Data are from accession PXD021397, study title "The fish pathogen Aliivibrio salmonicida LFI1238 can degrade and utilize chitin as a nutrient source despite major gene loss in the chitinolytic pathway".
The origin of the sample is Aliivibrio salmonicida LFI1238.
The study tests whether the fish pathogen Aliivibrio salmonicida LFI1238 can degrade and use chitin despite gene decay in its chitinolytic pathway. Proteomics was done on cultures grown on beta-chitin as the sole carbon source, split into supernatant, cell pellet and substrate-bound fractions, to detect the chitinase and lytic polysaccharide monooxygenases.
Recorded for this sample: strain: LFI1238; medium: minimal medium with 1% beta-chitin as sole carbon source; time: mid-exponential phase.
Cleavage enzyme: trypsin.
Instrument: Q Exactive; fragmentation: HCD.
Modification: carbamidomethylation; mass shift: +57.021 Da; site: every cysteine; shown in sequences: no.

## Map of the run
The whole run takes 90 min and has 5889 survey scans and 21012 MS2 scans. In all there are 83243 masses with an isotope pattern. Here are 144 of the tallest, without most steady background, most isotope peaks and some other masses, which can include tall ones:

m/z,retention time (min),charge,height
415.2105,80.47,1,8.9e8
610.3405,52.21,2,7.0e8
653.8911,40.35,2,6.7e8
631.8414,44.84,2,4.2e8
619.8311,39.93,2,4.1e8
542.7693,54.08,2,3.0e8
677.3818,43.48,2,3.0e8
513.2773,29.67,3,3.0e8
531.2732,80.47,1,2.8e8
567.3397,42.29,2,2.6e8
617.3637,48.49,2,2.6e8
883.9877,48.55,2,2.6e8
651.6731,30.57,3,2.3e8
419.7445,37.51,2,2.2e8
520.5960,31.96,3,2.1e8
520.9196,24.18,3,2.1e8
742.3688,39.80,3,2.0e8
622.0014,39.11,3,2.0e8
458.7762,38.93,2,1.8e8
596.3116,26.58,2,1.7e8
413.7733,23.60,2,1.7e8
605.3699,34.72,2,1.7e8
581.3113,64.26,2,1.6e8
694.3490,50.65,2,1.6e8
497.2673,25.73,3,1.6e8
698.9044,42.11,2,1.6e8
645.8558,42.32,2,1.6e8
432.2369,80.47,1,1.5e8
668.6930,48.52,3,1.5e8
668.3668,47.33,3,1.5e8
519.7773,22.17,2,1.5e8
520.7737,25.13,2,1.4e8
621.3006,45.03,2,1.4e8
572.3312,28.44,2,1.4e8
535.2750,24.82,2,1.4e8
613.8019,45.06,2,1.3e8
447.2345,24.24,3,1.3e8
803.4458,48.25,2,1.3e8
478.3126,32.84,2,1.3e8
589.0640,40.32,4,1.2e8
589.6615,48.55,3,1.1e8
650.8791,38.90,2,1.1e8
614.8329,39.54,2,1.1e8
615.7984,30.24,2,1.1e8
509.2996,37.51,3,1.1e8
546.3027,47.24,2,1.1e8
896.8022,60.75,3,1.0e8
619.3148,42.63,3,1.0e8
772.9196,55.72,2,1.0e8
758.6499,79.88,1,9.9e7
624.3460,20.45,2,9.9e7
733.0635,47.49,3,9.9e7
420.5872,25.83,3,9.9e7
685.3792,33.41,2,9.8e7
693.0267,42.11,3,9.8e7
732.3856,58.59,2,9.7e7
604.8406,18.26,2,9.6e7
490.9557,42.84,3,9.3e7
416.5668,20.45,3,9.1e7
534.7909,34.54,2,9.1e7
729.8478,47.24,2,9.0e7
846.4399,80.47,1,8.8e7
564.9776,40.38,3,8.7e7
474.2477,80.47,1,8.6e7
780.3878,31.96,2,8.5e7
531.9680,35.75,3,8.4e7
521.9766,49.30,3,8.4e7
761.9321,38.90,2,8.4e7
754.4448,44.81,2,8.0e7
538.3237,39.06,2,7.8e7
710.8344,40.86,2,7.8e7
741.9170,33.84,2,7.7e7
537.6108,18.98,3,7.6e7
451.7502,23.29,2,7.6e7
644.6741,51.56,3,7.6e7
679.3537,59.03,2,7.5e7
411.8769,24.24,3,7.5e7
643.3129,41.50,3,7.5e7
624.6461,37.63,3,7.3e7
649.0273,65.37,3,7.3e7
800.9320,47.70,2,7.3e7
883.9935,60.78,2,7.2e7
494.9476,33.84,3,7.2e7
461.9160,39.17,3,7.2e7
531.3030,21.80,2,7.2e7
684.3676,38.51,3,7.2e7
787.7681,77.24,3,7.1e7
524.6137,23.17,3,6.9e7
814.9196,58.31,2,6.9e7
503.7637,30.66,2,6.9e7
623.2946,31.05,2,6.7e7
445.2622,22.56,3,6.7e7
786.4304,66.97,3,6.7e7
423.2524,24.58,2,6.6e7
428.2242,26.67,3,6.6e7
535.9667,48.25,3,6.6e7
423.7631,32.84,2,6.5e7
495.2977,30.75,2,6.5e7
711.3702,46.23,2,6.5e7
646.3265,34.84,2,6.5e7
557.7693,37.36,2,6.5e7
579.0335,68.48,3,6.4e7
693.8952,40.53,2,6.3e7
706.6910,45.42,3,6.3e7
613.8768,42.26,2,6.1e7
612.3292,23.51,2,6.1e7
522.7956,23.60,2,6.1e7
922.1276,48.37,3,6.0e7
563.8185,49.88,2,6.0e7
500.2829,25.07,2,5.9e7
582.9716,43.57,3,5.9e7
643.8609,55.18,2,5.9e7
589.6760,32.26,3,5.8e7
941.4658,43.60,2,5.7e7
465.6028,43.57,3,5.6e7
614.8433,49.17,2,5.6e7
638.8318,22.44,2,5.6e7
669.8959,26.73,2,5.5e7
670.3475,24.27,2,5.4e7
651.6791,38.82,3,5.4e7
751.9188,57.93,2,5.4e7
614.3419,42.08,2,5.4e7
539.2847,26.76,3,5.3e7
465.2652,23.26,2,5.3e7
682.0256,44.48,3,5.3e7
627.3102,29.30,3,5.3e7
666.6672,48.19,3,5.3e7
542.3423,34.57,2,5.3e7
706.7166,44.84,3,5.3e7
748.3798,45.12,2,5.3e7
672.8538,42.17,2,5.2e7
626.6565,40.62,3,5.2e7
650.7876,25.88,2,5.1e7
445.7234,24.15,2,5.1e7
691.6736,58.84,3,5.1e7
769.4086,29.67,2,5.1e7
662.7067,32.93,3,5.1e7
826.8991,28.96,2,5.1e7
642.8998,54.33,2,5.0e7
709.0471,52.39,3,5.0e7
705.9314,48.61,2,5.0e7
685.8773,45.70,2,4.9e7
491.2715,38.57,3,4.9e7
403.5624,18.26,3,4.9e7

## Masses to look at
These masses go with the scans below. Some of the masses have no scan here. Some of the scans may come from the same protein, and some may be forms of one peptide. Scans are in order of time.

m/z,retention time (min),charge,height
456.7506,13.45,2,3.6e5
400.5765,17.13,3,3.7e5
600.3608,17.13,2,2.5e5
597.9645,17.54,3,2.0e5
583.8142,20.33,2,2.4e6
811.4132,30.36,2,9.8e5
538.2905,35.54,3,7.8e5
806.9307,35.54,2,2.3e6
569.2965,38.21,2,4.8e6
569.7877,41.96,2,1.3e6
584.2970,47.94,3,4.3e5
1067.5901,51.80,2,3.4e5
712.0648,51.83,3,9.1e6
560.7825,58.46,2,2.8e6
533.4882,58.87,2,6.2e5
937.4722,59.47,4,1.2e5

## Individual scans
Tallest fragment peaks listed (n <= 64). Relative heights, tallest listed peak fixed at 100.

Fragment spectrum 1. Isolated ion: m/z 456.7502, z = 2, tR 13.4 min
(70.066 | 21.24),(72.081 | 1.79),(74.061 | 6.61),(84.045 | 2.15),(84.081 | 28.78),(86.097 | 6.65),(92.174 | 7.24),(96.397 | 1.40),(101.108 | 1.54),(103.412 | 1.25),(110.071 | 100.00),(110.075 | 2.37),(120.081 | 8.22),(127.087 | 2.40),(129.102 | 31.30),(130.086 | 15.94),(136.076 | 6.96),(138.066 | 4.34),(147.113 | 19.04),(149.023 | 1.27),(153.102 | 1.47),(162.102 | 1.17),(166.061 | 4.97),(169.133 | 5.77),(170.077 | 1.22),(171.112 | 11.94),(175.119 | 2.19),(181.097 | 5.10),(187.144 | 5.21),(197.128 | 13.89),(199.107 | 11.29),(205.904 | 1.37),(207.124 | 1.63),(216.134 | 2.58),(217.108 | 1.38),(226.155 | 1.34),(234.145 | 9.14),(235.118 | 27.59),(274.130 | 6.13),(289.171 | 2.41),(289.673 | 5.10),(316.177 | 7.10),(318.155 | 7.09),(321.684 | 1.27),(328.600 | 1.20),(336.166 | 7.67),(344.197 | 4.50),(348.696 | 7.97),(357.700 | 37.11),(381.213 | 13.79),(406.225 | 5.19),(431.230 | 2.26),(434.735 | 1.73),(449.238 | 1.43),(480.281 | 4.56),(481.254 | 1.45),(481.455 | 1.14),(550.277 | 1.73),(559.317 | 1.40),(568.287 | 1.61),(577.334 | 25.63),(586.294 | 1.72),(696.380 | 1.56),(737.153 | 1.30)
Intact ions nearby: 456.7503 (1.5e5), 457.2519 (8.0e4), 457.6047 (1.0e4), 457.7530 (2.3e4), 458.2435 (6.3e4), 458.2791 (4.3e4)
Peptide call: TPHPVFSK (very high)
Identified fragments:
(70.066 | 21.24) imm. P,(72.081 | 1.79) imm. V,(74.061 | 6.61) a1+,(84.045 | 2.15) ?,(84.081 | 28.78) imm. K-NH3,(86.097 | 6.65) ?,(92.174 | 7.24) ?,(96.397 | 1.40) ?,(101.108 | 1.54) imm. K,(103.412 | 1.25) ?,(110.071 | 100.00) imm. H,(110.075 | 2.37) ?,(120.081 | 8.22) imm. F,(127.087 | 2.40) ?,(129.102 | 31.30) y1-H2O+,(130.086 | 15.94) y1-NH3+,(136.076 | 6.96) ?,(138.066 | 4.34) ?,(147.113 | 19.04) y1+,(149.023 | 1.27) ?,(153.102 | 1.47) ?,(162.102 | 1.17) ?,(166.061 | 4.97) ?,(169.133 | 5.77) int(PV-CO),(170.077 | 1.22) ?,(171.112 | 11.94) a2+,(175.119 | 2.19) ?,(181.097 | 5.10) b2-H2O+,(187.144 | 5.21) ?,(197.128 | 13.89) int(PV),(199.107 | 11.29) b2+,(205.904 | 1.37) ?,(207.124 | 1.63) int(PH-CO),(216.134 | 2.58) y2-H2O+,(217.108 | 1.38) ?,(226.155 | 1.34) ?,(234.145 | 9.14) y2+,(235.118 | 27.59) int(PH),(274.130 | 6.13) ?,(289.171 | 2.41) y5++,(289.673 | 5.10) ?,(316.177 | 7.10) ?,(318.155 | 7.09) b3-H2O+,(321.684 | 1.27) ?,(328.600 | 1.20) ?,(336.166 | 7.67) b3+,(344.197 | 4.50) int(PVF),(348.696 | 7.97) y6-H2O++,(357.700 | 37.11) y6++,(381.213 | 13.79) y3+,(406.225 | 5.19) y7++,(431.230 | 2.26) int(PVFS),(434.735 | 1.73) ?,(449.238 | 1.43) ?,(480.281 | 4.56) y4+,(481.254 | 1.45) int(HPVF),(481.455 | 1.14) ?,(550.277 | 1.73) ?,(559.317 | 1.40) ?,(568.287 | 1.61) ?,(577.334 | 25.63) y5+,(586.294 | 1.72) ?,(696.380 | 1.56) y6-H2O+,(737.153 | 1.30) ?

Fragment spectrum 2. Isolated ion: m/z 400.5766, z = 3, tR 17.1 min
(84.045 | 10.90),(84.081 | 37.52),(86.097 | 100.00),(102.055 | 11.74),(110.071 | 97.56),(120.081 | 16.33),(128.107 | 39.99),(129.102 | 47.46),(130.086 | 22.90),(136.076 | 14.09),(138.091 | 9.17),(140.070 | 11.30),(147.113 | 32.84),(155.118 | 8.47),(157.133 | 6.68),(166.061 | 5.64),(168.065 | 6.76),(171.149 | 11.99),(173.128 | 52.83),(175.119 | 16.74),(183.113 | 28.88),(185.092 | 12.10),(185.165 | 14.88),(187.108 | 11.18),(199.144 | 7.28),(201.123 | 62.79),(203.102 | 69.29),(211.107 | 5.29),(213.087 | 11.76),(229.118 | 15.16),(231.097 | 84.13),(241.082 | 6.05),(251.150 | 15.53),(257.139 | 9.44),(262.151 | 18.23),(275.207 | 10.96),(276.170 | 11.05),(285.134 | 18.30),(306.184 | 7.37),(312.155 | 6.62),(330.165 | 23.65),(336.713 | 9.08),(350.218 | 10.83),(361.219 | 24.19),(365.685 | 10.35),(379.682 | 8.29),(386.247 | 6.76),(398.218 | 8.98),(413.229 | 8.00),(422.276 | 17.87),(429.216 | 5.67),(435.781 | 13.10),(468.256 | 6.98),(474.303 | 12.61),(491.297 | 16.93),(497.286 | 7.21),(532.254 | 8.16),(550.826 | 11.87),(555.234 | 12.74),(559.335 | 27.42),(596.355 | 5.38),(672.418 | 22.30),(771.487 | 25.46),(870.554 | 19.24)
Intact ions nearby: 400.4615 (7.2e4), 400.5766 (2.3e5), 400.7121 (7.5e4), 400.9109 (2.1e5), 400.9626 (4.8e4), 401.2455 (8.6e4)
Peptide call: VTEVVIHFKK (very high)
Identified fragments:
(84.045 | 10.90) imm. E-H2O,(84.081 | 37.52) imm. K-NH3,(86.097 | 100.00) imm. L/I,(102.055 | 11.74) imm. E,(110.071 | 97.56) imm. H,(120.081 | 16.33) imm. F,(128.107 | 39.99) ?,(129.102 | 47.46) y1-H2O+,(130.086 | 22.90) y1-NH3+,(136.076 | 14.09) ?,(138.091 | 9.17) ?,(140.070 | 11.30) ?,(147.113 | 32.84) y1+,(155.118 | 8.47) ?,(157.133 | 6.68) ?,(166.061 | 5.64) ?,(168.065 | 6.76) ?,(171.149 | 11.99) int(VV-CO),(173.128 | 52.83) a2+,(175.119 | 16.74) ?,(183.113 | 28.88) b2-H2O+,(185.092 | 12.10) ?,(185.165 | 14.88) ?,(187.108 | 11.18) ?,(199.144 | 7.28) int(VV),(201.123 | 62.79) b2+,(203.102 | 69.29) int(TE-CO),(211.107 | 5.29) int(EV-H2O),(213.087 | 11.76) int(TE-H2O),(229.118 | 15.16) int(EV),(231.097 | 84.13) int(TE),(241.082 | 6.05) ?,(251.150 | 15.53) int(IH),(257.139 | 9.44) int(HF-CO),(262.151 | 18.23) ?,(275.207 | 10.96) y2+,(276.170 | 11.05) int(FK),(285.134 | 18.30) int(HF),(306.184 | 7.37) ?,(312.155 | 6.62) b3-H2O+,(330.165 | 23.65) b3+,(336.713 | 9.08) y5++,(350.218 | 10.83) int(VIH),(361.219 | 24.19) ?,(365.685 | 10.35) ?,(379.682 | 8.29) ?,(386.247 | 6.76) y6++,(398.218 | 8.98) int(IHF),(413.229 | 8.00) int(HFK),(422.276 | 17.87) y3+,(429.216 | 5.67) ?,(435.781 | 13.10) y7++,(468.256 | 6.98) ?,(474.303 | 12.61) ?,(491.297 | 16.93) y8-H2O++,(497.286 | 7.21) int(VIHF),(532.254 | 8.16) ?,(550.826 | 11.87) y9++,(555.234 | 12.74) ?,(559.335 | 27.42) y4+,(596.355 | 5.38) ?,(672.418 | 22.30) y5+,(771.487 | 25.46) y6+,(870.554 | 19.24) y7+

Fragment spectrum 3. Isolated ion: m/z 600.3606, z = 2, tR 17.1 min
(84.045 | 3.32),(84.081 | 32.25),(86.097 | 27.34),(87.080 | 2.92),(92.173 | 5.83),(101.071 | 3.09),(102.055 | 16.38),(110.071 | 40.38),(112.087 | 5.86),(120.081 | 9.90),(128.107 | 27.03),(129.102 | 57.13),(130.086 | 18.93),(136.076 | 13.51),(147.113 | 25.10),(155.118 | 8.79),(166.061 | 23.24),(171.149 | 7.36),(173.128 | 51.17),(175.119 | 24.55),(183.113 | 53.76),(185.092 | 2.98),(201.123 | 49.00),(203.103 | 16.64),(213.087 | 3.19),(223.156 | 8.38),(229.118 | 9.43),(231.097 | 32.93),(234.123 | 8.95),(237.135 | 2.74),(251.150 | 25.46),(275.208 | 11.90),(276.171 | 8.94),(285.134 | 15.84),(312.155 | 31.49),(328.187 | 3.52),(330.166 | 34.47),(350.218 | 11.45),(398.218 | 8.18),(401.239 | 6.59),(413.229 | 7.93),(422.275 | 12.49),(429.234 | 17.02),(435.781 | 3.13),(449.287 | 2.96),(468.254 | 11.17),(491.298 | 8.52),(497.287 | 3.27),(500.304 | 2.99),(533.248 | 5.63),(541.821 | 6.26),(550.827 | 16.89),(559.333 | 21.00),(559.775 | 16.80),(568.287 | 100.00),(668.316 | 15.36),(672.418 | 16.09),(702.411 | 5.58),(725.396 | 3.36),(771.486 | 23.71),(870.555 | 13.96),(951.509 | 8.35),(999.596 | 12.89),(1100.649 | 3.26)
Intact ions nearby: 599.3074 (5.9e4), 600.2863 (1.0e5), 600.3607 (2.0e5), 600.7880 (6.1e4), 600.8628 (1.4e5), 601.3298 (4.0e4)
The same neutral mass as scan 2, in a different charge state and at about the same time. Recurring here: scan 2's y2+, y3+, y4+, y5+, y6+, y7+, y7++ and y9++.
Peptide call: VTEVVIHFKK (very high)
Identified fragments:
(84.045 | 3.32) imm. E-H2O,(84.081 | 32.25) imm. K-NH3,(86.097 | 27.34) imm. L/I,(87.080 | 2.92) ?,(92.173 | 5.83) ?,(101.071 | 3.09) ?,(102.055 | 16.38) imm. E,(110.071 | 40.38) imm. H,(112.087 | 5.86) ?,(120.081 | 9.90) imm. F,(128.107 | 27.03) ?,(129.102 | 57.13) y1-H2O+,(130.086 | 18.93) y1-NH3+,(136.076 | 13.51) ?,(147.113 | 25.10) y1+,(155.118 | 8.79) ?,(166.061 | 23.24) ?,(171.149 | 7.36) ?,(173.128 | 51.17) a2+,(175.119 | 24.55) ?,(183.113 | 53.76) b2-H2O+,(185.092 | 2.98) ?,(201.123 | 49.00) b2+,(203.103 | 16.64) int(TE-CO),(213.087 | 3.19) int(TE-H2O),(223.156 | 8.38) int(IH-CO),(229.118 | 9.43) int(EV),(231.097 | 32.93) int(TE),(234.123 | 8.95) ?,(237.135 | 2.74) ?,(251.150 | 25.46) int(IH),(275.208 | 11.90) y2+,(276.171 | 8.94) int(FK),(285.134 | 15.84) int(HF),(312.155 | 31.49) b3-H2O+,(328.187 | 3.52) int(EVV),(330.166 | 34.47) b3+,(350.218 | 11.45) int(VIH),(398.218 | 8.18) int(IHF),(401.239 | 6.59) a4+,(413.229 | 7.93) int(HFK),(422.275 | 12.49) y3+,(429.234 | 17.02) b4+,(435.781 | 3.13) y7++,(449.287 | 2.96) int(VVIH),(468.254 | 11.17) ?,(491.298 | 8.52) y8-H2O++,(497.287 | 3.27) int(VIHF),(500.304 | 2.99) y8++,(533.248 | 5.63) ?,(541.821 | 6.26) y9-H2O++,(550.827 | 16.89) y9++,(559.333 | 21.00) y4+,(559.775 | 16.80) ?,(568.287 | 100.00) ?,(668.316 | 15.36) ?,(672.418 | 16.09) y5+,(702.411 | 5.58) ?,(725.396 | 3.36) ?,(771.486 | 23.71) y6+,(870.555 | 13.96) y7+,(951.509 | 8.35) ?,(999.596 | 12.89) y8+,(1100.649 | 3.26) y9+

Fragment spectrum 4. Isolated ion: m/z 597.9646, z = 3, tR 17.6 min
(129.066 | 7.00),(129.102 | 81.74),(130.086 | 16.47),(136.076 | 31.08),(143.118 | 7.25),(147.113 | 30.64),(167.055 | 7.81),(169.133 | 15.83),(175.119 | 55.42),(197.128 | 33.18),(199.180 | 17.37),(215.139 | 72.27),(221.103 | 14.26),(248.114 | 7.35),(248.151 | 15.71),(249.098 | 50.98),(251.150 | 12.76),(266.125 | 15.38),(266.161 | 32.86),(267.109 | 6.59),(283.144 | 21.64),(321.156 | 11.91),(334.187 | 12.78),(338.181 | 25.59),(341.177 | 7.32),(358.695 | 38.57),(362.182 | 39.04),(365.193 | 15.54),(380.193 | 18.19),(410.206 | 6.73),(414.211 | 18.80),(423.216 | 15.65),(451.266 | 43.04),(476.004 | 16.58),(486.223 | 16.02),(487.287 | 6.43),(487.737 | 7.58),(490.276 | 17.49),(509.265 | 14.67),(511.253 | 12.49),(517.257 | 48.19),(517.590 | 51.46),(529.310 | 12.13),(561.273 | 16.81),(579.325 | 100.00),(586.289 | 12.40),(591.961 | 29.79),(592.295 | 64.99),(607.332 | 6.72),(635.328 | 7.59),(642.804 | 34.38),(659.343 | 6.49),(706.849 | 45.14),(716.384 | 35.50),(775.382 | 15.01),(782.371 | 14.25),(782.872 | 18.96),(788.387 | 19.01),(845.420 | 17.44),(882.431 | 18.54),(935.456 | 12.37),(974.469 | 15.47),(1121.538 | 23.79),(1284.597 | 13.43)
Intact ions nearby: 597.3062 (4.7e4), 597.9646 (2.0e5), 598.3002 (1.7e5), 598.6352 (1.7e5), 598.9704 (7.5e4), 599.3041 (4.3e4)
Peptide call: EIHKYFEEHQIYR (very high)
Identified fragments:
(129.066 | 7.00) ?,(129.102 | 81.74) ?,(130.086 | 16.47) ?,(136.076 | 31.08) imm. Y,(143.118 | 7.25) ?,(147.113 | 30.64) ?,(167.055 | 7.81) ?,(169.133 | 15.83) ?,(175.119 | 55.42) y1+,(197.128 | 33.18) ?,(199.180 | 17.37) ?,(215.139 | 72.27) a2+,(221.103 | 14.26) ?,(248.114 | 7.35) ?,(248.151 | 15.71) ?,(249.098 | 50.98) int(EH-H2O),(251.150 | 12.76) int(IH),(266.125 | 15.38) int(HQ),(266.161 | 32.86) int(HK),(267.109 | 6.59) int(EH),(283.144 | 21.64) ?,(321.156 | 11.91) y2-NH3+,(334.187 | 12.78) ?,(338.181 | 25.59) y2+,(341.177 | 7.32) ?,(358.695 | 38.57) y5++,(362.182 | 39.04) b3-H2O+,(365.193 | 15.54) ?,(380.193 | 18.19) b3+,(410.206 | 6.73) ?,(414.211 | 18.80) y6-H2O++,(423.216 | 15.65) y6++,(451.266 | 43.04) y3+,(476.004 | 16.58) ?,(486.223 | 16.02) ?,(487.287 | 6.43) ?,(487.737 | 7.58) y7++,(490.276 | 17.49) b4-H2O+,(509.265 | 14.67) ?,(511.253 | 12.49) ?,(517.257 | 48.19) y11+++,(517.590 | 51.46) y11+++ M+1,(529.310 | 12.13) ?,(561.273 | 16.81) y8++,(579.325 | 100.00) y4+,(586.289 | 12.40) ?,(591.961 | 29.79) prec-H2O+++,(592.295 | 64.99) prec-NH3+++,(607.332 | 6.72) ?,(635.328 | 7.59) ?,(642.804 | 34.38) y9++,(659.343 | 6.49) ?,(706.849 | 45.14) y10++,(716.384 | 35.50) y5+,(775.382 | 15.01) y11++,(782.371 | 14.25) ?,(782.872 | 18.96) ?,(788.387 | 19.01) ?,(845.420 | 17.44) y6+,(882.431 | 18.54) ?,(935.456 | 12.37) ?,(974.469 | 15.47) y7+,(1121.538 | 23.79) y8+,(1284.597 | 13.43) y9+

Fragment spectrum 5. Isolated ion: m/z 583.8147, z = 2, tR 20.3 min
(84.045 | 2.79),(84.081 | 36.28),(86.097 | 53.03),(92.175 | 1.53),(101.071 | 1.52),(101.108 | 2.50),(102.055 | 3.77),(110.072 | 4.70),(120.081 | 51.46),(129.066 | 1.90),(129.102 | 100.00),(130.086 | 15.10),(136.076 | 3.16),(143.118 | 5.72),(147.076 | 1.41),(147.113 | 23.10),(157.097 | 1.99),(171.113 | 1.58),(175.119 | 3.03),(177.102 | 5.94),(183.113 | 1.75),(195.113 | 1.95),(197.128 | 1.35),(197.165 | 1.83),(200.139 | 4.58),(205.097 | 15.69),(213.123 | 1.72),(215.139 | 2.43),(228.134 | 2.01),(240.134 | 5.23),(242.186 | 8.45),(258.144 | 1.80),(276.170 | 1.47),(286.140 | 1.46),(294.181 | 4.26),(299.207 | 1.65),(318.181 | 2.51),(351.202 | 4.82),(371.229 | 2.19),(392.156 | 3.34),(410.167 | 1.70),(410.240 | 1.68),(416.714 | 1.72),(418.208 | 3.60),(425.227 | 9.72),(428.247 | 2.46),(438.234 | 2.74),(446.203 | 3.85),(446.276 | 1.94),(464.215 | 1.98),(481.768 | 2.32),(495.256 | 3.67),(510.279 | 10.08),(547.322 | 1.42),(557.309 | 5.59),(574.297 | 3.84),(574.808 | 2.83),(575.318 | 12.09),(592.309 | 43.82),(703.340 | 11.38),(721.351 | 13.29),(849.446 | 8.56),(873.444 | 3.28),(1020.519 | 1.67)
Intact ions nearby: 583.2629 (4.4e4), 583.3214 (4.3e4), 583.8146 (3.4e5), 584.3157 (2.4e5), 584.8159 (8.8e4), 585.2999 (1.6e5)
Peptide call: FGLKEPGSGFK (very high)
Identified fragments:
(84.045 | 2.79) imm. E-H2O,(84.081 | 36.28) imm. K-NH3,(86.097 | 53.03) imm. L/I,(92.175 | 1.53) ?,(101.071 | 1.52) ?,(101.108 | 2.50) imm. K,(102.055 | 3.77) imm. E,(110.072 | 4.70) ?,(120.081 | 51.46) imm. F,(129.066 | 1.90) ?,(129.102 | 100.00) y1-H2O+,(130.086 | 15.10) y1-NH3+,(136.076 | 3.16) ?,(143.118 | 5.72) int(GL-CO),(147.076 | 1.41) ?,(147.113 | 23.10) y1+,(157.097 | 1.99) ?,(171.113 | 1.58) int(GL),(175.119 | 3.03) ?,(177.102 | 5.94) a2+,(183.113 | 1.75) ?,(195.113 | 1.95) ?,(197.128 | 1.35) ?,(197.165 | 1.83) ?,(200.139 | 4.58) ?,(205.097 | 15.69) b2+,(213.123 | 1.72) ?,(215.139 | 2.43) ?,(228.134 | 2.01) ?,(240.134 | 5.23) int(KE-H2O),(242.186 | 8.45) int(LK),(258.144 | 1.80) int(KE),(276.170 | 1.47) y2-H2O+,(286.140 | 1.46) ?,(294.181 | 4.26) y2+,(299.207 | 1.65) int(GLK),(318.181 | 2.51) b3+,(351.202 | 4.82) y3+,(371.229 | 2.19) int(LKE),(392.156 | 3.34) ?,(410.167 | 1.70) ?,(410.240 | 1.68) ?,(416.714 | 1.72) y8-NH3++,(418.208 | 3.60) ?,(425.227 | 9.72) y8++,(428.247 | 2.46) int(GLKE),(438.234 | 2.74) y4+,(446.203 | 3.85) int(PGSGF),(446.276 | 1.94) b4+,(464.215 | 1.98) ?,(481.768 | 2.32) y9++,(495.256 | 3.67) y5+,(510.279 | 10.08) y10++,(547.322 | 1.42) a5+,(557.309 | 5.59) b5-H2O+,(574.297 | 3.84) y6-H2O+,(574.808 | 2.83) prec-H2O++,(575.318 | 12.09) b5+,(592.309 | 43.82) y6+,(703.340 | 11.38) y7-H2O+,(721.351 | 13.29) y7+,(849.446 | 8.56) y8+,(873.444 | 3.28) b9+,(1020.519 | 1.67) b10+

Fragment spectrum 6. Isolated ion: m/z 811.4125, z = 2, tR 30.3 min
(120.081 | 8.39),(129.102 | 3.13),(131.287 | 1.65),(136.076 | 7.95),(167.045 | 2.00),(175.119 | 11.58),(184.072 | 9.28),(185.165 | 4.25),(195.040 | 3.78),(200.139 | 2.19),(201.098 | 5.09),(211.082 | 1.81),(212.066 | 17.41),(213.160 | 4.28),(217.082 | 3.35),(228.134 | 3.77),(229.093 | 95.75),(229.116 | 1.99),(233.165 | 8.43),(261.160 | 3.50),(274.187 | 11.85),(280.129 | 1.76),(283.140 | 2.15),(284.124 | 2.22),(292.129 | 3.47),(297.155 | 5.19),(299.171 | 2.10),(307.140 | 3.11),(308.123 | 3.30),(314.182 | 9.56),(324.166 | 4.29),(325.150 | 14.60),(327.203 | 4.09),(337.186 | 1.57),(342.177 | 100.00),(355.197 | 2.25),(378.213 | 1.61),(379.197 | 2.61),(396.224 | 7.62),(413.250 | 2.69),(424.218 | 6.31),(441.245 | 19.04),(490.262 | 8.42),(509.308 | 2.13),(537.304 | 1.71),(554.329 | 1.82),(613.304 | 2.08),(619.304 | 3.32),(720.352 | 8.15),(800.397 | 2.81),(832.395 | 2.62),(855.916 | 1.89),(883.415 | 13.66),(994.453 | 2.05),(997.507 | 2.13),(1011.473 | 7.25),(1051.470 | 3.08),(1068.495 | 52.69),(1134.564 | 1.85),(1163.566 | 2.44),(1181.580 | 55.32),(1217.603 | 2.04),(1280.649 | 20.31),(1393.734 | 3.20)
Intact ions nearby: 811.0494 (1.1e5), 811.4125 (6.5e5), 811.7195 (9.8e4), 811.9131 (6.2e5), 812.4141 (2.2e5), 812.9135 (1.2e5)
Peptide call: NNLVLGQYTESEVR (very high)
Identified fragments:
(120.081 | 8.39) ?,(129.102 | 3.13) ?,(131.287 | 1.65) ?,(136.076 | 7.95) imm. Y,(167.045 | 2.00) ?,(175.119 | 11.58) y1+,(184.072 | 9.28) ?,(185.165 | 4.25) int(LV-CO),(195.040 | 3.78) ?,(200.139 | 2.19) int(NL-CO),(201.098 | 5.09) a2+,(211.082 | 1.81) b2-H2O+,(212.066 | 17.41) b2-NH3+,(213.160 | 4.28) int(LV),(217.082 | 3.35) int(ES),(228.134 | 3.77) int(NL),(229.093 | 95.75) b2+,(229.116 | 1.99) int(EV),(233.165 | 8.43) ?,(261.160 | 3.50) ?,(274.187 | 11.85) y2+,(280.129 | 1.76) ?,(283.140 | 2.15) ?,(284.124 | 2.22) ?,(292.129 | 3.47) int(QY),(297.155 | 5.19) ?,(299.171 | 2.10) int(LGQ),(307.140 | 3.11) ?,(308.123 | 3.30) ?,(314.182 | 9.56) a3+,(324.166 | 4.29) b3-H2O+,(325.150 | 14.60) b3-NH3+,(327.203 | 4.09) int(NLV),(337.186 | 1.57) ?,(342.177 | 100.00) b3+,(355.197 | 2.25) ?,(378.213 | 1.61) ?,(379.197 | 2.61) ?,(396.224 | 7.62) ?,(413.250 | 2.69) a4+,(424.218 | 6.31) b4-NH3+,(441.245 | 19.04) b4+,(490.262 | 8.42) y4+,(509.308 | 2.13) ?,(537.304 | 1.71) b5-NH3+,(554.329 | 1.82) b5+,(613.304 | 2.08) ?,(619.304 | 3.32) y5+,(720.352 | 8.15) y6+,(800.397 | 2.81) ?,(832.395 | 2.62) ?,(855.916 | 1.89) ?,(883.415 | 13.66) y7+,(994.453 | 2.05) y8-NH3+,(997.507 | 2.13) ?,(1011.473 | 7.25) y8+,(1051.470 | 3.08) y9-NH3+,(1068.495 | 52.69) y9+,(1134.564 | 1.85) ?,(1163.566 | 2.44) y10-H2O+,(1181.580 | 55.32) y10+,(1217.603 | 2.04) ?,(1280.649 | 20.31) y11+,(1393.734 | 3.20) y12+

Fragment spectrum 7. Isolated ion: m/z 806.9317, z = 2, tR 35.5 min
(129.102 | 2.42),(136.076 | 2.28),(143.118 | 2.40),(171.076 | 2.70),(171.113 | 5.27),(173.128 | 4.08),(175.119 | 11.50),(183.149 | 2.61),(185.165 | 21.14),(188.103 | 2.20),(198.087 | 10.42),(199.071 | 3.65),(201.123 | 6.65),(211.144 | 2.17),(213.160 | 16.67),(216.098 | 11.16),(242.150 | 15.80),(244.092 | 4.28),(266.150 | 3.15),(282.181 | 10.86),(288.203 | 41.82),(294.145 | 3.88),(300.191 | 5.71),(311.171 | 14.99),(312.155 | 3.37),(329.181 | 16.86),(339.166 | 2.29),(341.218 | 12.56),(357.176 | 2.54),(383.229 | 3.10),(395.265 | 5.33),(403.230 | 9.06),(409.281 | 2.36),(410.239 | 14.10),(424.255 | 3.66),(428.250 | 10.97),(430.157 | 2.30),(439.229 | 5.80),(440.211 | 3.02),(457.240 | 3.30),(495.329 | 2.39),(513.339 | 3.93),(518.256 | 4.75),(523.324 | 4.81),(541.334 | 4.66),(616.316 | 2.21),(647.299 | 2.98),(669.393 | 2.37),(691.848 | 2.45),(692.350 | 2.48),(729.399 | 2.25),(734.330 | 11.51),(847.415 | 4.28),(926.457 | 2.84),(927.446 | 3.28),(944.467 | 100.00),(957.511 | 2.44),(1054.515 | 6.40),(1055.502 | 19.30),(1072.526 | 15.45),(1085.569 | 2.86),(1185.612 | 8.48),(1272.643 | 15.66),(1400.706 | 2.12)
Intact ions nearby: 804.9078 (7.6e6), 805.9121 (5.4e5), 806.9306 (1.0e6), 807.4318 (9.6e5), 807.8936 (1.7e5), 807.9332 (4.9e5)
Peptide call: VLQSLQPISEDDLR (very high)
Identified fragments:
(129.102 | 2.42) ?,(136.076 | 2.28) ?,(143.118 | 2.40) ?,(171.076 | 2.70) ?,(171.113 | 5.27) ?,(173.128 | 4.08) int(SL-CO),(175.119 | 11.50) y1+,(183.149 | 2.61) int(PI-CO),(185.165 | 21.14) a2+,(188.103 | 2.20) int(QS-CO),(198.087 | 10.42) int(QS-H2O),(199.071 | 3.65) ?,(201.123 | 6.65) int(SL),(211.144 | 2.17) int(PI),(213.160 | 16.67) b2+,(216.098 | 11.16) int(QS),(242.150 | 15.80) int(LQ),(244.092 | 4.28) ?,(266.150 | 3.15) ?,(282.181 | 10.86) ?,(288.203 | 41.82) y2+,(294.145 | 3.88) ?,(300.191 | 5.71) ?,(311.171 | 14.99) int(LQS-H2O),(312.155 | 3.37) ?,(329.181 | 16.86) int(LQS),(339.166 | 2.29) ?,(341.218 | 12.56) b3+,(357.176 | 2.54) ?,(383.229 | 3.10) ?,(395.265 | 5.33) ?,(403.230 | 9.06) y3+,(409.281 | 2.36) ?,(410.239 | 14.10) b4-H2O+,(424.255 | 3.66) ?,(428.250 | 10.97) b4+,(430.157 | 2.30) ?,(439.229 | 5.80) ?,(440.211 | 3.02) ?,(457.240 | 3.30) int(QSLQ),(495.329 | 2.39) ?,(513.339 | 3.93) a5+,(518.256 | 4.75) y4+,(523.324 | 4.81) b5-H2O+,(541.334 | 4.66) b5+,(616.316 | 2.21) ?,(647.299 | 2.98) y5+,(669.393 | 2.37) b6+,(691.848 | 2.45) y12-H2O++,(692.350 | 2.48) y12-H2O++ M+1,(729.399 | 2.25) ?,(734.330 | 11.51) y6+,(847.415 | 4.28) y7+,(926.457 | 2.84) y8-H2O+,(927.446 | 3.28) y8-NH3+,(944.467 | 100.00) y8+,(957.511 | 2.44) ?,(1054.515 | 6.40) y9-H2O+,(1055.502 | 19.30) y9-NH3+,(1072.526 | 15.45) y9+,(1085.569 | 2.86) ?,(1185.612 | 8.48) y10+,(1272.643 | 15.66) y11+,(1400.706 | 2.12) y12+
Likely co-fragmented peptide: NEADVQDLLNAGAQR [z=2] - 244.092 b2+, 430.157 b4+, 616.316 y6+, 729.399 y7+, 957.511 y9+, 1085.569 y10+

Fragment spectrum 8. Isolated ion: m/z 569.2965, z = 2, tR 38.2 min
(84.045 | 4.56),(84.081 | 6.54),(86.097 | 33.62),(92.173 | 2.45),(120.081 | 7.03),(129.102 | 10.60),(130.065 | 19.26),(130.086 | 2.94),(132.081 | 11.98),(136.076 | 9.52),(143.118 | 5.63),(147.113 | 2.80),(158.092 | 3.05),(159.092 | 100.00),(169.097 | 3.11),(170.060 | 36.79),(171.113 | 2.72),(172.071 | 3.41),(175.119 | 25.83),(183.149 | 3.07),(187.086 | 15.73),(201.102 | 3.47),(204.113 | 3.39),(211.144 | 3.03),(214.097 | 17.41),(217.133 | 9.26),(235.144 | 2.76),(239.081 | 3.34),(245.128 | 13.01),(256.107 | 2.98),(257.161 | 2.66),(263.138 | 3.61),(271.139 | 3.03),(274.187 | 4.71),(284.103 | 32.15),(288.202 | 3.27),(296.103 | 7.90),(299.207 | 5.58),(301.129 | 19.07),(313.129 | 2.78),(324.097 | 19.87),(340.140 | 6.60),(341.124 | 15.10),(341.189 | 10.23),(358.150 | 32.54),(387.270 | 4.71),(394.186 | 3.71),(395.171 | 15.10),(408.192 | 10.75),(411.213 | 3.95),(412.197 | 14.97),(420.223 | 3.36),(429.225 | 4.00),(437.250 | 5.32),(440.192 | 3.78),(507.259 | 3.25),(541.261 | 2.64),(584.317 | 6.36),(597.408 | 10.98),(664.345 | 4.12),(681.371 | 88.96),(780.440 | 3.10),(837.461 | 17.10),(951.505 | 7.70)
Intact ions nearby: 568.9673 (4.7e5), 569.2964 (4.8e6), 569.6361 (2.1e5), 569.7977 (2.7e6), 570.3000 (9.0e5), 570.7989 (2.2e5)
Peptide call: WNGVPFYVR (very high)
Identified fragments:
(84.045 | 4.56) ?,(84.081 | 6.54) ?,(86.097 | 33.62) ?,(92.173 | 2.45) ?,(120.081 | 7.03) imm. F,(129.102 | 10.60) ?,(130.065 | 19.26) ?,(130.086 | 2.94) ?,(132.081 | 11.98) ?,(136.076 | 9.52) imm. Y,(143.118 | 5.63) ?,(147.113 | 2.80) ?,(158.092 | 3.05) y1-NH3+,(159.092 | 100.00) imm. W,(169.097 | 3.11) ?,(170.060 | 36.79) ?,(171.113 | 2.72) ?,(172.071 | 3.41) int(NG),(175.119 | 25.83) y1+,(183.149 | 3.07) ?,(187.086 | 15.73) ?,(201.102 | 3.47) ?,(204.113 | 3.39) ?,(211.144 | 3.03) ?,(214.097 | 17.41) ?,(217.133 | 9.26) int(PF-CO),(235.144 | 2.76) int(YV-CO),(239.081 | 3.34) ?,(245.128 | 13.01) int(PF),(256.107 | 2.98) ?,(257.161 | 2.66) y2-NH3+,(263.138 | 3.61) int(YV),(271.139 | 3.03) int(NGV),(274.187 | 4.71) y2+,(284.103 | 32.15) b2-NH3+,(288.202 | 3.27) ?,(296.103 | 7.90) ?,(299.207 | 5.58) ?,(301.129 | 19.07) b2+,(313.129 | 2.78) ?,(324.097 | 19.87) ?,(340.140 | 6.60) b3-H2O+,(341.124 | 15.10) b3-NH3+,(341.189 | 10.23) y5++,(358.150 | 32.54) b3+,(387.270 | 4.71) ?,(394.186 | 3.71) ?,(395.171 | 15.10) ?,(408.192 | 10.75) int(PFY),(411.213 | 3.95) ?,(412.197 | 14.97) ?,(420.223 | 3.36) y3-NH3+,(429.225 | 4.00) ?,(437.250 | 5.32) y3+,(440.192 | 3.78) b4-NH3+,(507.259 | 3.25) int(VPFY),(541.261 | 2.64) ?,(584.317 | 6.36) y4+,(597.408 | 10.98) ?,(664.345 | 4.12) y5-NH3+,(681.371 | 88.96) y5+,(780.440 | 3.10) y6+,(837.461 | 17.10) y7+,(951.505 | 7.70) y8+

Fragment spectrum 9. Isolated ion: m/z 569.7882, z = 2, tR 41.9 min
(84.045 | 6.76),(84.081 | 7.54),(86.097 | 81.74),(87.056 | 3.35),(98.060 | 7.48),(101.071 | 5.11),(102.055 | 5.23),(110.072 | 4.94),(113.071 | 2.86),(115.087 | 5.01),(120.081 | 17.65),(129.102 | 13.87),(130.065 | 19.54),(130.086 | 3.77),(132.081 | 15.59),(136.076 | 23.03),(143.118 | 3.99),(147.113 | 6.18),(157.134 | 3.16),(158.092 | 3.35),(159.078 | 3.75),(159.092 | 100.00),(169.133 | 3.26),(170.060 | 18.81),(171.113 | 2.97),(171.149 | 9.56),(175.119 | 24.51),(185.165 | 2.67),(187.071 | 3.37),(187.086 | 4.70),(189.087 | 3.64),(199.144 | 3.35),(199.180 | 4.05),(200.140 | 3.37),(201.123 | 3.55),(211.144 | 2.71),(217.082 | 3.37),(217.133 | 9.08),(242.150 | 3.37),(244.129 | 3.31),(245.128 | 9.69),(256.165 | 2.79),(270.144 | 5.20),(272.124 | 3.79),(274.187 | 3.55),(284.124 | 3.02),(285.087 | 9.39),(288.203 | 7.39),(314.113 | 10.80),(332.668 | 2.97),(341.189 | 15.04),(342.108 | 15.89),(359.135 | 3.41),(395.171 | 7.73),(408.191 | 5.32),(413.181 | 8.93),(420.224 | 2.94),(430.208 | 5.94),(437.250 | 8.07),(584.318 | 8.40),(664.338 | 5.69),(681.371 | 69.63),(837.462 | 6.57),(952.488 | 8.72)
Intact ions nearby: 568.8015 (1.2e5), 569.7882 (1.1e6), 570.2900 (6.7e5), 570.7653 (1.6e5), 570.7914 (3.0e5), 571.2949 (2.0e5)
Against scan 8, the neutral mass is about 0.98 Da heavier. The peaks in common include scan 8's y1+, y2+, y3+, y4+, y5+, y5++ and y7+. Shifted by that mass: scan 8's b3+ to 359.135, y8+ to 952.488.
Peptide call: WN[Deamidated]GVPFYVR (very high)
Identified fragments:
(84.045 | 6.76) ?,(84.081 | 7.54) ?,(86.097 | 81.74) ?,(87.056 | 3.35) ?,(98.060 | 7.48) ?,(101.071 | 5.11) ?,(102.055 | 5.23) ?,(110.072 | 4.94) ?,(113.071 | 2.86) ?,(115.087 | 5.01) ?,(120.081 | 17.65) imm. F,(129.102 | 13.87) ?,(130.065 | 19.54) ?,(130.086 | 3.77) ?,(132.081 | 15.59) ?,(136.076 | 23.03) imm. Y,(143.118 | 3.99) ?,(147.113 | 6.18) ?,(157.134 | 3.16) ?,(158.092 | 3.35) y1-NH3+,(159.078 | 3.75) ?,(159.092 | 100.00) imm. W,(169.133 | 3.26) ?,(170.060 | 18.81) ?,(171.113 | 2.97) ?,(171.149 | 9.56) ?,(175.119 | 24.51) y1+,(185.165 | 2.67) ?,(187.071 | 3.37) ?,(187.086 | 4.70) ?,(189.087 | 3.64) ?,(199.144 | 3.35) ?,(199.180 | 4.05) ?,(200.140 | 3.37) ?,(201.123 | 3.55) ?,(211.144 | 2.71) ?,(217.082 | 3.37) ?,(217.133 | 9.08) int(PF-CO),(242.150 | 3.37) ?,(244.129 | 3.31) ?,(245.128 | 9.69) int(PF),(256.165 | 2.79) ?,(270.144 | 5.20) ?,(272.124 | 3.79) int(N[Deamidated]GV),(274.187 | 3.55) y2+,(284.124 | 3.02) ?,(285.087 | 9.39) b2-NH3+,(288.203 | 7.39) ?,(314.113 | 10.80) ?,(332.668 | 2.97) ?,(341.189 | 15.04) y5++,(342.108 | 15.89) b3-NH3+,(359.135 | 3.41) b3+,(395.171 | 7.73) ?,(408.191 | 5.32) int(PFY),(413.181 | 8.93) ?,(420.224 | 2.94) y3-NH3+,(430.208 | 5.94) ?,(437.250 | 8.07) y3+,(584.318 | 8.40) y4+,(664.338 | 5.69) ?,(681.371 | 69.63) y5+,(837.462 | 6.57) y7+,(952.488 | 8.72) y8+

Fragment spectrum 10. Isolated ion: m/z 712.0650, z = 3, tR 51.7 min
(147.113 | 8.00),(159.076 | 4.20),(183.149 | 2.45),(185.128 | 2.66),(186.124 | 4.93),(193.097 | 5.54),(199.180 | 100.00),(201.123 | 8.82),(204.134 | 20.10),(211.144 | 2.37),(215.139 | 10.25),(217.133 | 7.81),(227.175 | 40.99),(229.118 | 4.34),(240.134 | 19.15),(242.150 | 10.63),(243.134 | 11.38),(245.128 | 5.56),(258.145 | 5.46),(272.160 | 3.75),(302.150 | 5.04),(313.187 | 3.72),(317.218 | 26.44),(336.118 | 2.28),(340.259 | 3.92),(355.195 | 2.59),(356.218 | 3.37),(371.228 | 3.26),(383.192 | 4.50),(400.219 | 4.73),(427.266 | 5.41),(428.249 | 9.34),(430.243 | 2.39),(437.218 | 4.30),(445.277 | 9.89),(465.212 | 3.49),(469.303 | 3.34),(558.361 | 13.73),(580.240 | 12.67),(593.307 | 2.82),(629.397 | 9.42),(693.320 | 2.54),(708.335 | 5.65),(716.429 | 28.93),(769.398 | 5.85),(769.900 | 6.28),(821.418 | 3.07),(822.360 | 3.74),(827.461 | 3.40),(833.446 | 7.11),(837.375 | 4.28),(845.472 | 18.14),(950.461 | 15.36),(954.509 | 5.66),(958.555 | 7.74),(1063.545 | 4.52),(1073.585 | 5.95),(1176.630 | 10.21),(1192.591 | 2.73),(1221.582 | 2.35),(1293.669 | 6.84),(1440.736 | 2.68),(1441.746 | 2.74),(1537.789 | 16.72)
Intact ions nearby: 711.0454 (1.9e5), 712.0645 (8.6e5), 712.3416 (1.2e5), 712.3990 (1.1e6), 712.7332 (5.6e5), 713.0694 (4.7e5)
Peptide call: LIIEKPFGYDLESALQLGK (very high)
Identified fragments:
(147.113 | 8.00) y1+,(159.076 | 4.20) int(SA),(183.149 | 2.45) ?,(185.128 | 2.66) int(AL),(186.124 | 4.93) y2-H2O+,(193.097 | 5.54) ?,(199.180 | 100.00) a2+,(201.123 | 8.82) int(DL-CO),(204.134 | 20.10) y2+,(211.144 | 2.37) ?,(215.139 | 10.25) int(IE-CO),(217.133 | 7.81) int(PF-CO),(227.175 | 40.99) b2+,(229.118 | 4.34) int(DL),(240.134 | 19.15) int(EK-H2O),(242.150 | 10.63) int(LQ),(243.134 | 11.38) int(IE),(245.128 | 5.56) int(PF),(258.145 | 5.46) int(EK),(272.160 | 3.75) int(SAL),(302.150 | 5.04) int(PFG),(313.187 | 3.72) int(ALQ),(317.218 | 26.44) y3+,(336.118 | 2.28) int(GYD),(340.259 | 3.92) b3+,(355.195 | 2.59) int(EKP),(356.218 | 3.37) int(IIE),(371.228 | 3.26) int(IEK),(383.192 | 4.50) ?,(400.219 | 4.73) int(SALQ),(427.266 | 5.41) y4-H2O+,(428.249 | 9.34) y4-NH3+,(430.243 | 2.39) int(KPFG),(437.218 | 4.30) ?,(445.277 | 9.89) y4+,(465.212 | 3.49) int(PFGY),(469.303 | 3.34) b4+,(558.361 | 13.73) y5+,(580.240 | 12.67) int(PFGYD),(593.307 | 2.82) ?,(629.397 | 9.42) y6+,(693.320 | 2.54) int(PFGYDL),(708.335 | 5.65) ?,(716.429 | 28.93) y7+,(769.398 | 5.85) y14++,(769.900 | 6.28) y14++ M+1,(821.418 | 3.07) ?,(822.360 | 3.74) ?,(827.461 | 3.40) y8-H2O+,(833.446 | 7.11) y15++,(837.375 | 4.28) ?,(845.472 | 18.14) y8+,(950.461 | 15.36) ?,(954.509 | 5.66) y17++,(958.555 | 7.74) y9+,(1063.545 | 4.52) ?,(1073.585 | 5.95) y10+,(1176.630 | 10.21) b10+,(1192.591 | 2.73) ?,(1221.582 | 2.35) ?,(1293.669 | 6.84) y12+,(1440.736 | 2.68) y13+,(1441.746 | 2.74) y13+ M+1,(1537.789 | 16.72) y14+

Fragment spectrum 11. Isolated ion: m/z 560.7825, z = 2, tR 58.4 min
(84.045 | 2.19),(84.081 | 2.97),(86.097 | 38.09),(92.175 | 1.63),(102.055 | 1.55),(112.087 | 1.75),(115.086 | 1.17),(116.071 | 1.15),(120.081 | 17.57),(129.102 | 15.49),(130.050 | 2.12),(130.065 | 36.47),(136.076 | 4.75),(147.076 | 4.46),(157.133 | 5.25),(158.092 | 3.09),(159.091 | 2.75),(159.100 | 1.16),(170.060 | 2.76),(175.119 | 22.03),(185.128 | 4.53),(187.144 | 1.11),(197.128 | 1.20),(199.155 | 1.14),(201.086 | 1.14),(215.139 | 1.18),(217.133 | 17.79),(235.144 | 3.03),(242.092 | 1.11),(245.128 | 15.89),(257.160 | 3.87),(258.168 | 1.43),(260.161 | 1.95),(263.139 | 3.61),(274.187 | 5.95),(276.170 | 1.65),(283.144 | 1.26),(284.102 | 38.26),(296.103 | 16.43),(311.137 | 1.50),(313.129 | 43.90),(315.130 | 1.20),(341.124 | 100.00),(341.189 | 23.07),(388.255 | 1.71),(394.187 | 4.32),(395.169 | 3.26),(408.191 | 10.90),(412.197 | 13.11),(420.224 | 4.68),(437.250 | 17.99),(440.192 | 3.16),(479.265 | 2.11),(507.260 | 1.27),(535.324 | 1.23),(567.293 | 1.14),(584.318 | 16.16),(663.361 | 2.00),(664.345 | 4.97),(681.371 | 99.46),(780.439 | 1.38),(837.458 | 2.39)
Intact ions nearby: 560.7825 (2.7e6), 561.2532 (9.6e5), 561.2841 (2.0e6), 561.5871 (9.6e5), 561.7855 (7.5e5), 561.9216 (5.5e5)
Compared with scan 8, the neutral mass is about 17.03 Da lighter. The peaks in common include scan 8's y1+, y2+, y3+, y4+, y5+, y5++, y6+ and y7+. Moved by the same mass: that scan's b2+ to 284.102, b3+ to 341.124.
Peptide call: WN[Ammonia-loss]GVPFYVR (moderate)
Identified fragments:
(84.045 | 2.19) ?,(84.081 | 2.97) ?,(86.097 | 38.09) ?,(92.175 | 1.63) ?,(102.055 | 1.55) ?,(112.087 | 1.75) imm. R-NH3,(115.086 | 1.17) ?,(116.071 | 1.15) ?,(120.081 | 17.57) imm. F,(129.102 | 15.49) ?,(130.050 | 2.12) ?,(130.065 | 36.47) ?,(136.076 | 4.75) imm. Y,(147.076 | 4.46) ?,(157.133 | 5.25) ?,(158.092 | 3.09) y1-NH3+,(159.091 | 2.75) imm. W,(159.100 | 1.16) ?,(170.060 | 2.76) ?,(175.119 | 22.03) y1+,(185.128 | 4.53) ?,(187.144 | 1.11) ?,(197.128 | 1.20) int(VP),(199.155 | 1.14) ?,(201.086 | 1.14) ?,(215.139 | 1.18) ?,(217.133 | 17.79) int(PF-CO),(235.144 | 3.03) int(YV-CO),(242.092 | 1.11) ?,(245.128 | 15.89) int(PF),(257.160 | 3.87) y2-NH3+,(258.168 | 1.43) ?,(260.161 | 1.95) ?,(263.139 | 3.61) int(YV),(274.187 | 5.95) y2+,(276.170 | 1.65) ?,(283.144 | 1.26) int(FY-CO),(284.102 | 38.26) b2+,(296.103 | 16.43) ?,(311.137 | 1.50) int(FY),(313.129 | 43.90) a3+,(315.130 | 1.20) ?,(341.124 | 100.00) b3+,(341.189 | 23.07) y5++,(388.255 | 1.71) ?,(394.187 | 4.32) ?,(395.169 | 3.26) ?,(408.191 | 10.90) int(PFY),(412.197 | 13.11) a4+,(420.224 | 4.68) y3-NH3+,(437.250 | 17.99) y3+,(440.192 | 3.16) b4+,(479.265 | 2.11) ?,(507.260 | 1.27) int(VPFY),(535.324 | 1.23) ?,(567.293 | 1.14) y4-NH3+,(584.318 | 16.16) y4+,(663.361 | 2.00) ?,(664.345 | 4.97) y5-NH3+,(681.371 | 99.46) y5+,(780.439 | 1.38) y6+,(837.458 | 2.39) y7+

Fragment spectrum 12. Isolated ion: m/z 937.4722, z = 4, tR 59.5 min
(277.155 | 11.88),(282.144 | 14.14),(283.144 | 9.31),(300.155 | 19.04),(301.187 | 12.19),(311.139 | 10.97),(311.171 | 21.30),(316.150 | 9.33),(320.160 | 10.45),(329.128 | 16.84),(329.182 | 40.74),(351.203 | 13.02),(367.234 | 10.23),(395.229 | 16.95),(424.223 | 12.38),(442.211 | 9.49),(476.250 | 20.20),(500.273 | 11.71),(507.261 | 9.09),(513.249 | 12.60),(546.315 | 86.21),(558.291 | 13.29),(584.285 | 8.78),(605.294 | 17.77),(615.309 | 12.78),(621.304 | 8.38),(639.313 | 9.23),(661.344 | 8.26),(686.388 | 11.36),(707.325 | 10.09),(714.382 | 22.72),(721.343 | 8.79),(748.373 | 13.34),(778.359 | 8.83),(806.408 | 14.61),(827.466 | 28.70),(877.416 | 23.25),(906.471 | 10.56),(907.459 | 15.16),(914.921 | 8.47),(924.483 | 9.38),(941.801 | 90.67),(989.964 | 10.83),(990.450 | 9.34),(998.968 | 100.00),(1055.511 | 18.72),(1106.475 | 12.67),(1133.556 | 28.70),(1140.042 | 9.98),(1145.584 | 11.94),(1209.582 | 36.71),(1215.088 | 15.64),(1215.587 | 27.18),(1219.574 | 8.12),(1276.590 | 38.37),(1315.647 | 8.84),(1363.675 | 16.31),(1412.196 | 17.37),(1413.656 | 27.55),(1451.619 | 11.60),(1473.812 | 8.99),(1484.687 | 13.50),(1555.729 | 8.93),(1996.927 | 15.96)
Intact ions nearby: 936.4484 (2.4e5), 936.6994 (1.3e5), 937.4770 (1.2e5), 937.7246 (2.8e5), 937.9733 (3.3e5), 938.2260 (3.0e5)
Peptide call: NTLFYLATPPSLYGVIPACLAAHGLNDESN[Deamidated]GWKR (very high)
Identified fragments:
(277.155 | 11.88) int(YL),(282.144 | 14.14) int(PPS),(283.144 | 9.31) int(FY-CO),(300.155 | 19.04) ?,(301.187 | 12.19) a3+,(311.139 | 10.97) int(FY),(311.171 | 21.30) b3-H2O+,(316.150 | 9.33) ?,(320.160 | 10.45) int(YGV),(329.128 | 16.84) int(PAC),(329.182 | 40.74) b3+,(351.203 | 13.02) ?,(367.234 | 10.23) int(GVIP),(395.229 | 16.95) int(PPSL),(424.223 | 12.38) int(LFY),(442.211 | 9.49) int(IPAC),(476.250 | 20.20) b4+,(500.273 | 11.71) ?,(507.261 | 9.09) ?,(513.249 | 12.60) int(PACLA),(546.315 | 86.21) y4+,(558.291 | 13.29) int(PPSLY),(584.285 | 8.78) int(PACLAA),(605.294 | 17.77) ?,(615.309 | 12.78) int(PPSLYG),(621.304 | 8.38) b5-H2O+,(639.313 | 9.23) b5+,(661.344 | 8.26) y5+,(686.388 | 11.36) ?,(707.325 | 10.09) y12++,(714.382 | 22.72) ?,(721.343 | 8.79) ?,(748.373 | 13.34) y6+,(778.359 | 8.83) y14++,(806.408 | 14.61) b7-NH3+,(827.466 | 28.70) ?,(877.416 | 23.25) y7+,(906.471 | 10.56) b8-H2O+,(907.459 | 15.16) b8-NH3+,(914.921 | 8.47) y16++,(924.483 | 9.38) b8+,(941.801 | 90.67) y26+++,(989.964 | 10.83) y18-H2O++,(990.450 | 9.34) y18-NH3++,(998.968 | 100.00) y18++,(1055.511 | 18.72) y19++,(1106.475 | 12.67) ?,(1133.556 | 28.70) y21++,(1140.042 | 9.98) ?,(1145.584 | 11.94) ?,(1209.582 | 36.71) ?,(1215.088 | 15.64) y22++,(1215.587 | 27.18) y22++ M+1,(1219.574 | 8.12) y10+,(1276.590 | 38.37) y11+,(1315.647 | 8.84) ?,(1363.675 | 16.31) y25++,(1412.196 | 17.37) y26++,(1413.656 | 27.55) y12+,(1451.619 | 11.60) ?,(1473.812 | 8.99) ?,(1484.687 | 13.50) y13+,(1555.729 | 8.93) y14+,(1996.927 | 15.96) y18+

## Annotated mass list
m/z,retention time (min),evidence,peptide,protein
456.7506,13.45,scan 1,TPHPVFSK,zwf
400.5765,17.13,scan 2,VTEVVIHFKK,zwf
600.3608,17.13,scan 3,VTEVVIHFKK,zwf
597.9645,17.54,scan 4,EIHKYFEEHQIYR,zwf
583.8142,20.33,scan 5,FGLKEPGSGFK,zwf
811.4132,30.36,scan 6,NNLVLGQYTESEVR,zwf
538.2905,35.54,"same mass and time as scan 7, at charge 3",VLQSLQPISEDDLR,zwf
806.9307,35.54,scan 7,VLQSLQPISEDDLR,zwf
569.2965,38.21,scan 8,WNGVPFYVR,zwf
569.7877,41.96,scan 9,WN[Deamidated]GVPFYVR,zwf
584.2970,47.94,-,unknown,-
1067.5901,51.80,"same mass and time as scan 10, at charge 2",LIIEKPFGYDLESALQLGK,zwf
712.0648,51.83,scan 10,LIIEKPFGYDLESALQLGK,zwf
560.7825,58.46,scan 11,WN[Ammonia-loss]GVPFYVR (uncertain),"zwf, if the peptide is right"
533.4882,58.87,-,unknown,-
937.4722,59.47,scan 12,NTLFYLATPPSLYGVIPACLAAHGLNDESN[Deamidated]GWKR,zwf

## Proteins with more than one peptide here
- Scans 1, 2, 3, 4, 5, 6, 7, 8, 9, 10 and 12: 9 peptides of Glucose-6-phosphate 1-dehydrogenase (zwf, B6ERV7). These scans cover residues 114-179, 272-299, 333-341, 350-367 and 388-398 of its 500 residues. Scan 11 may belong here too.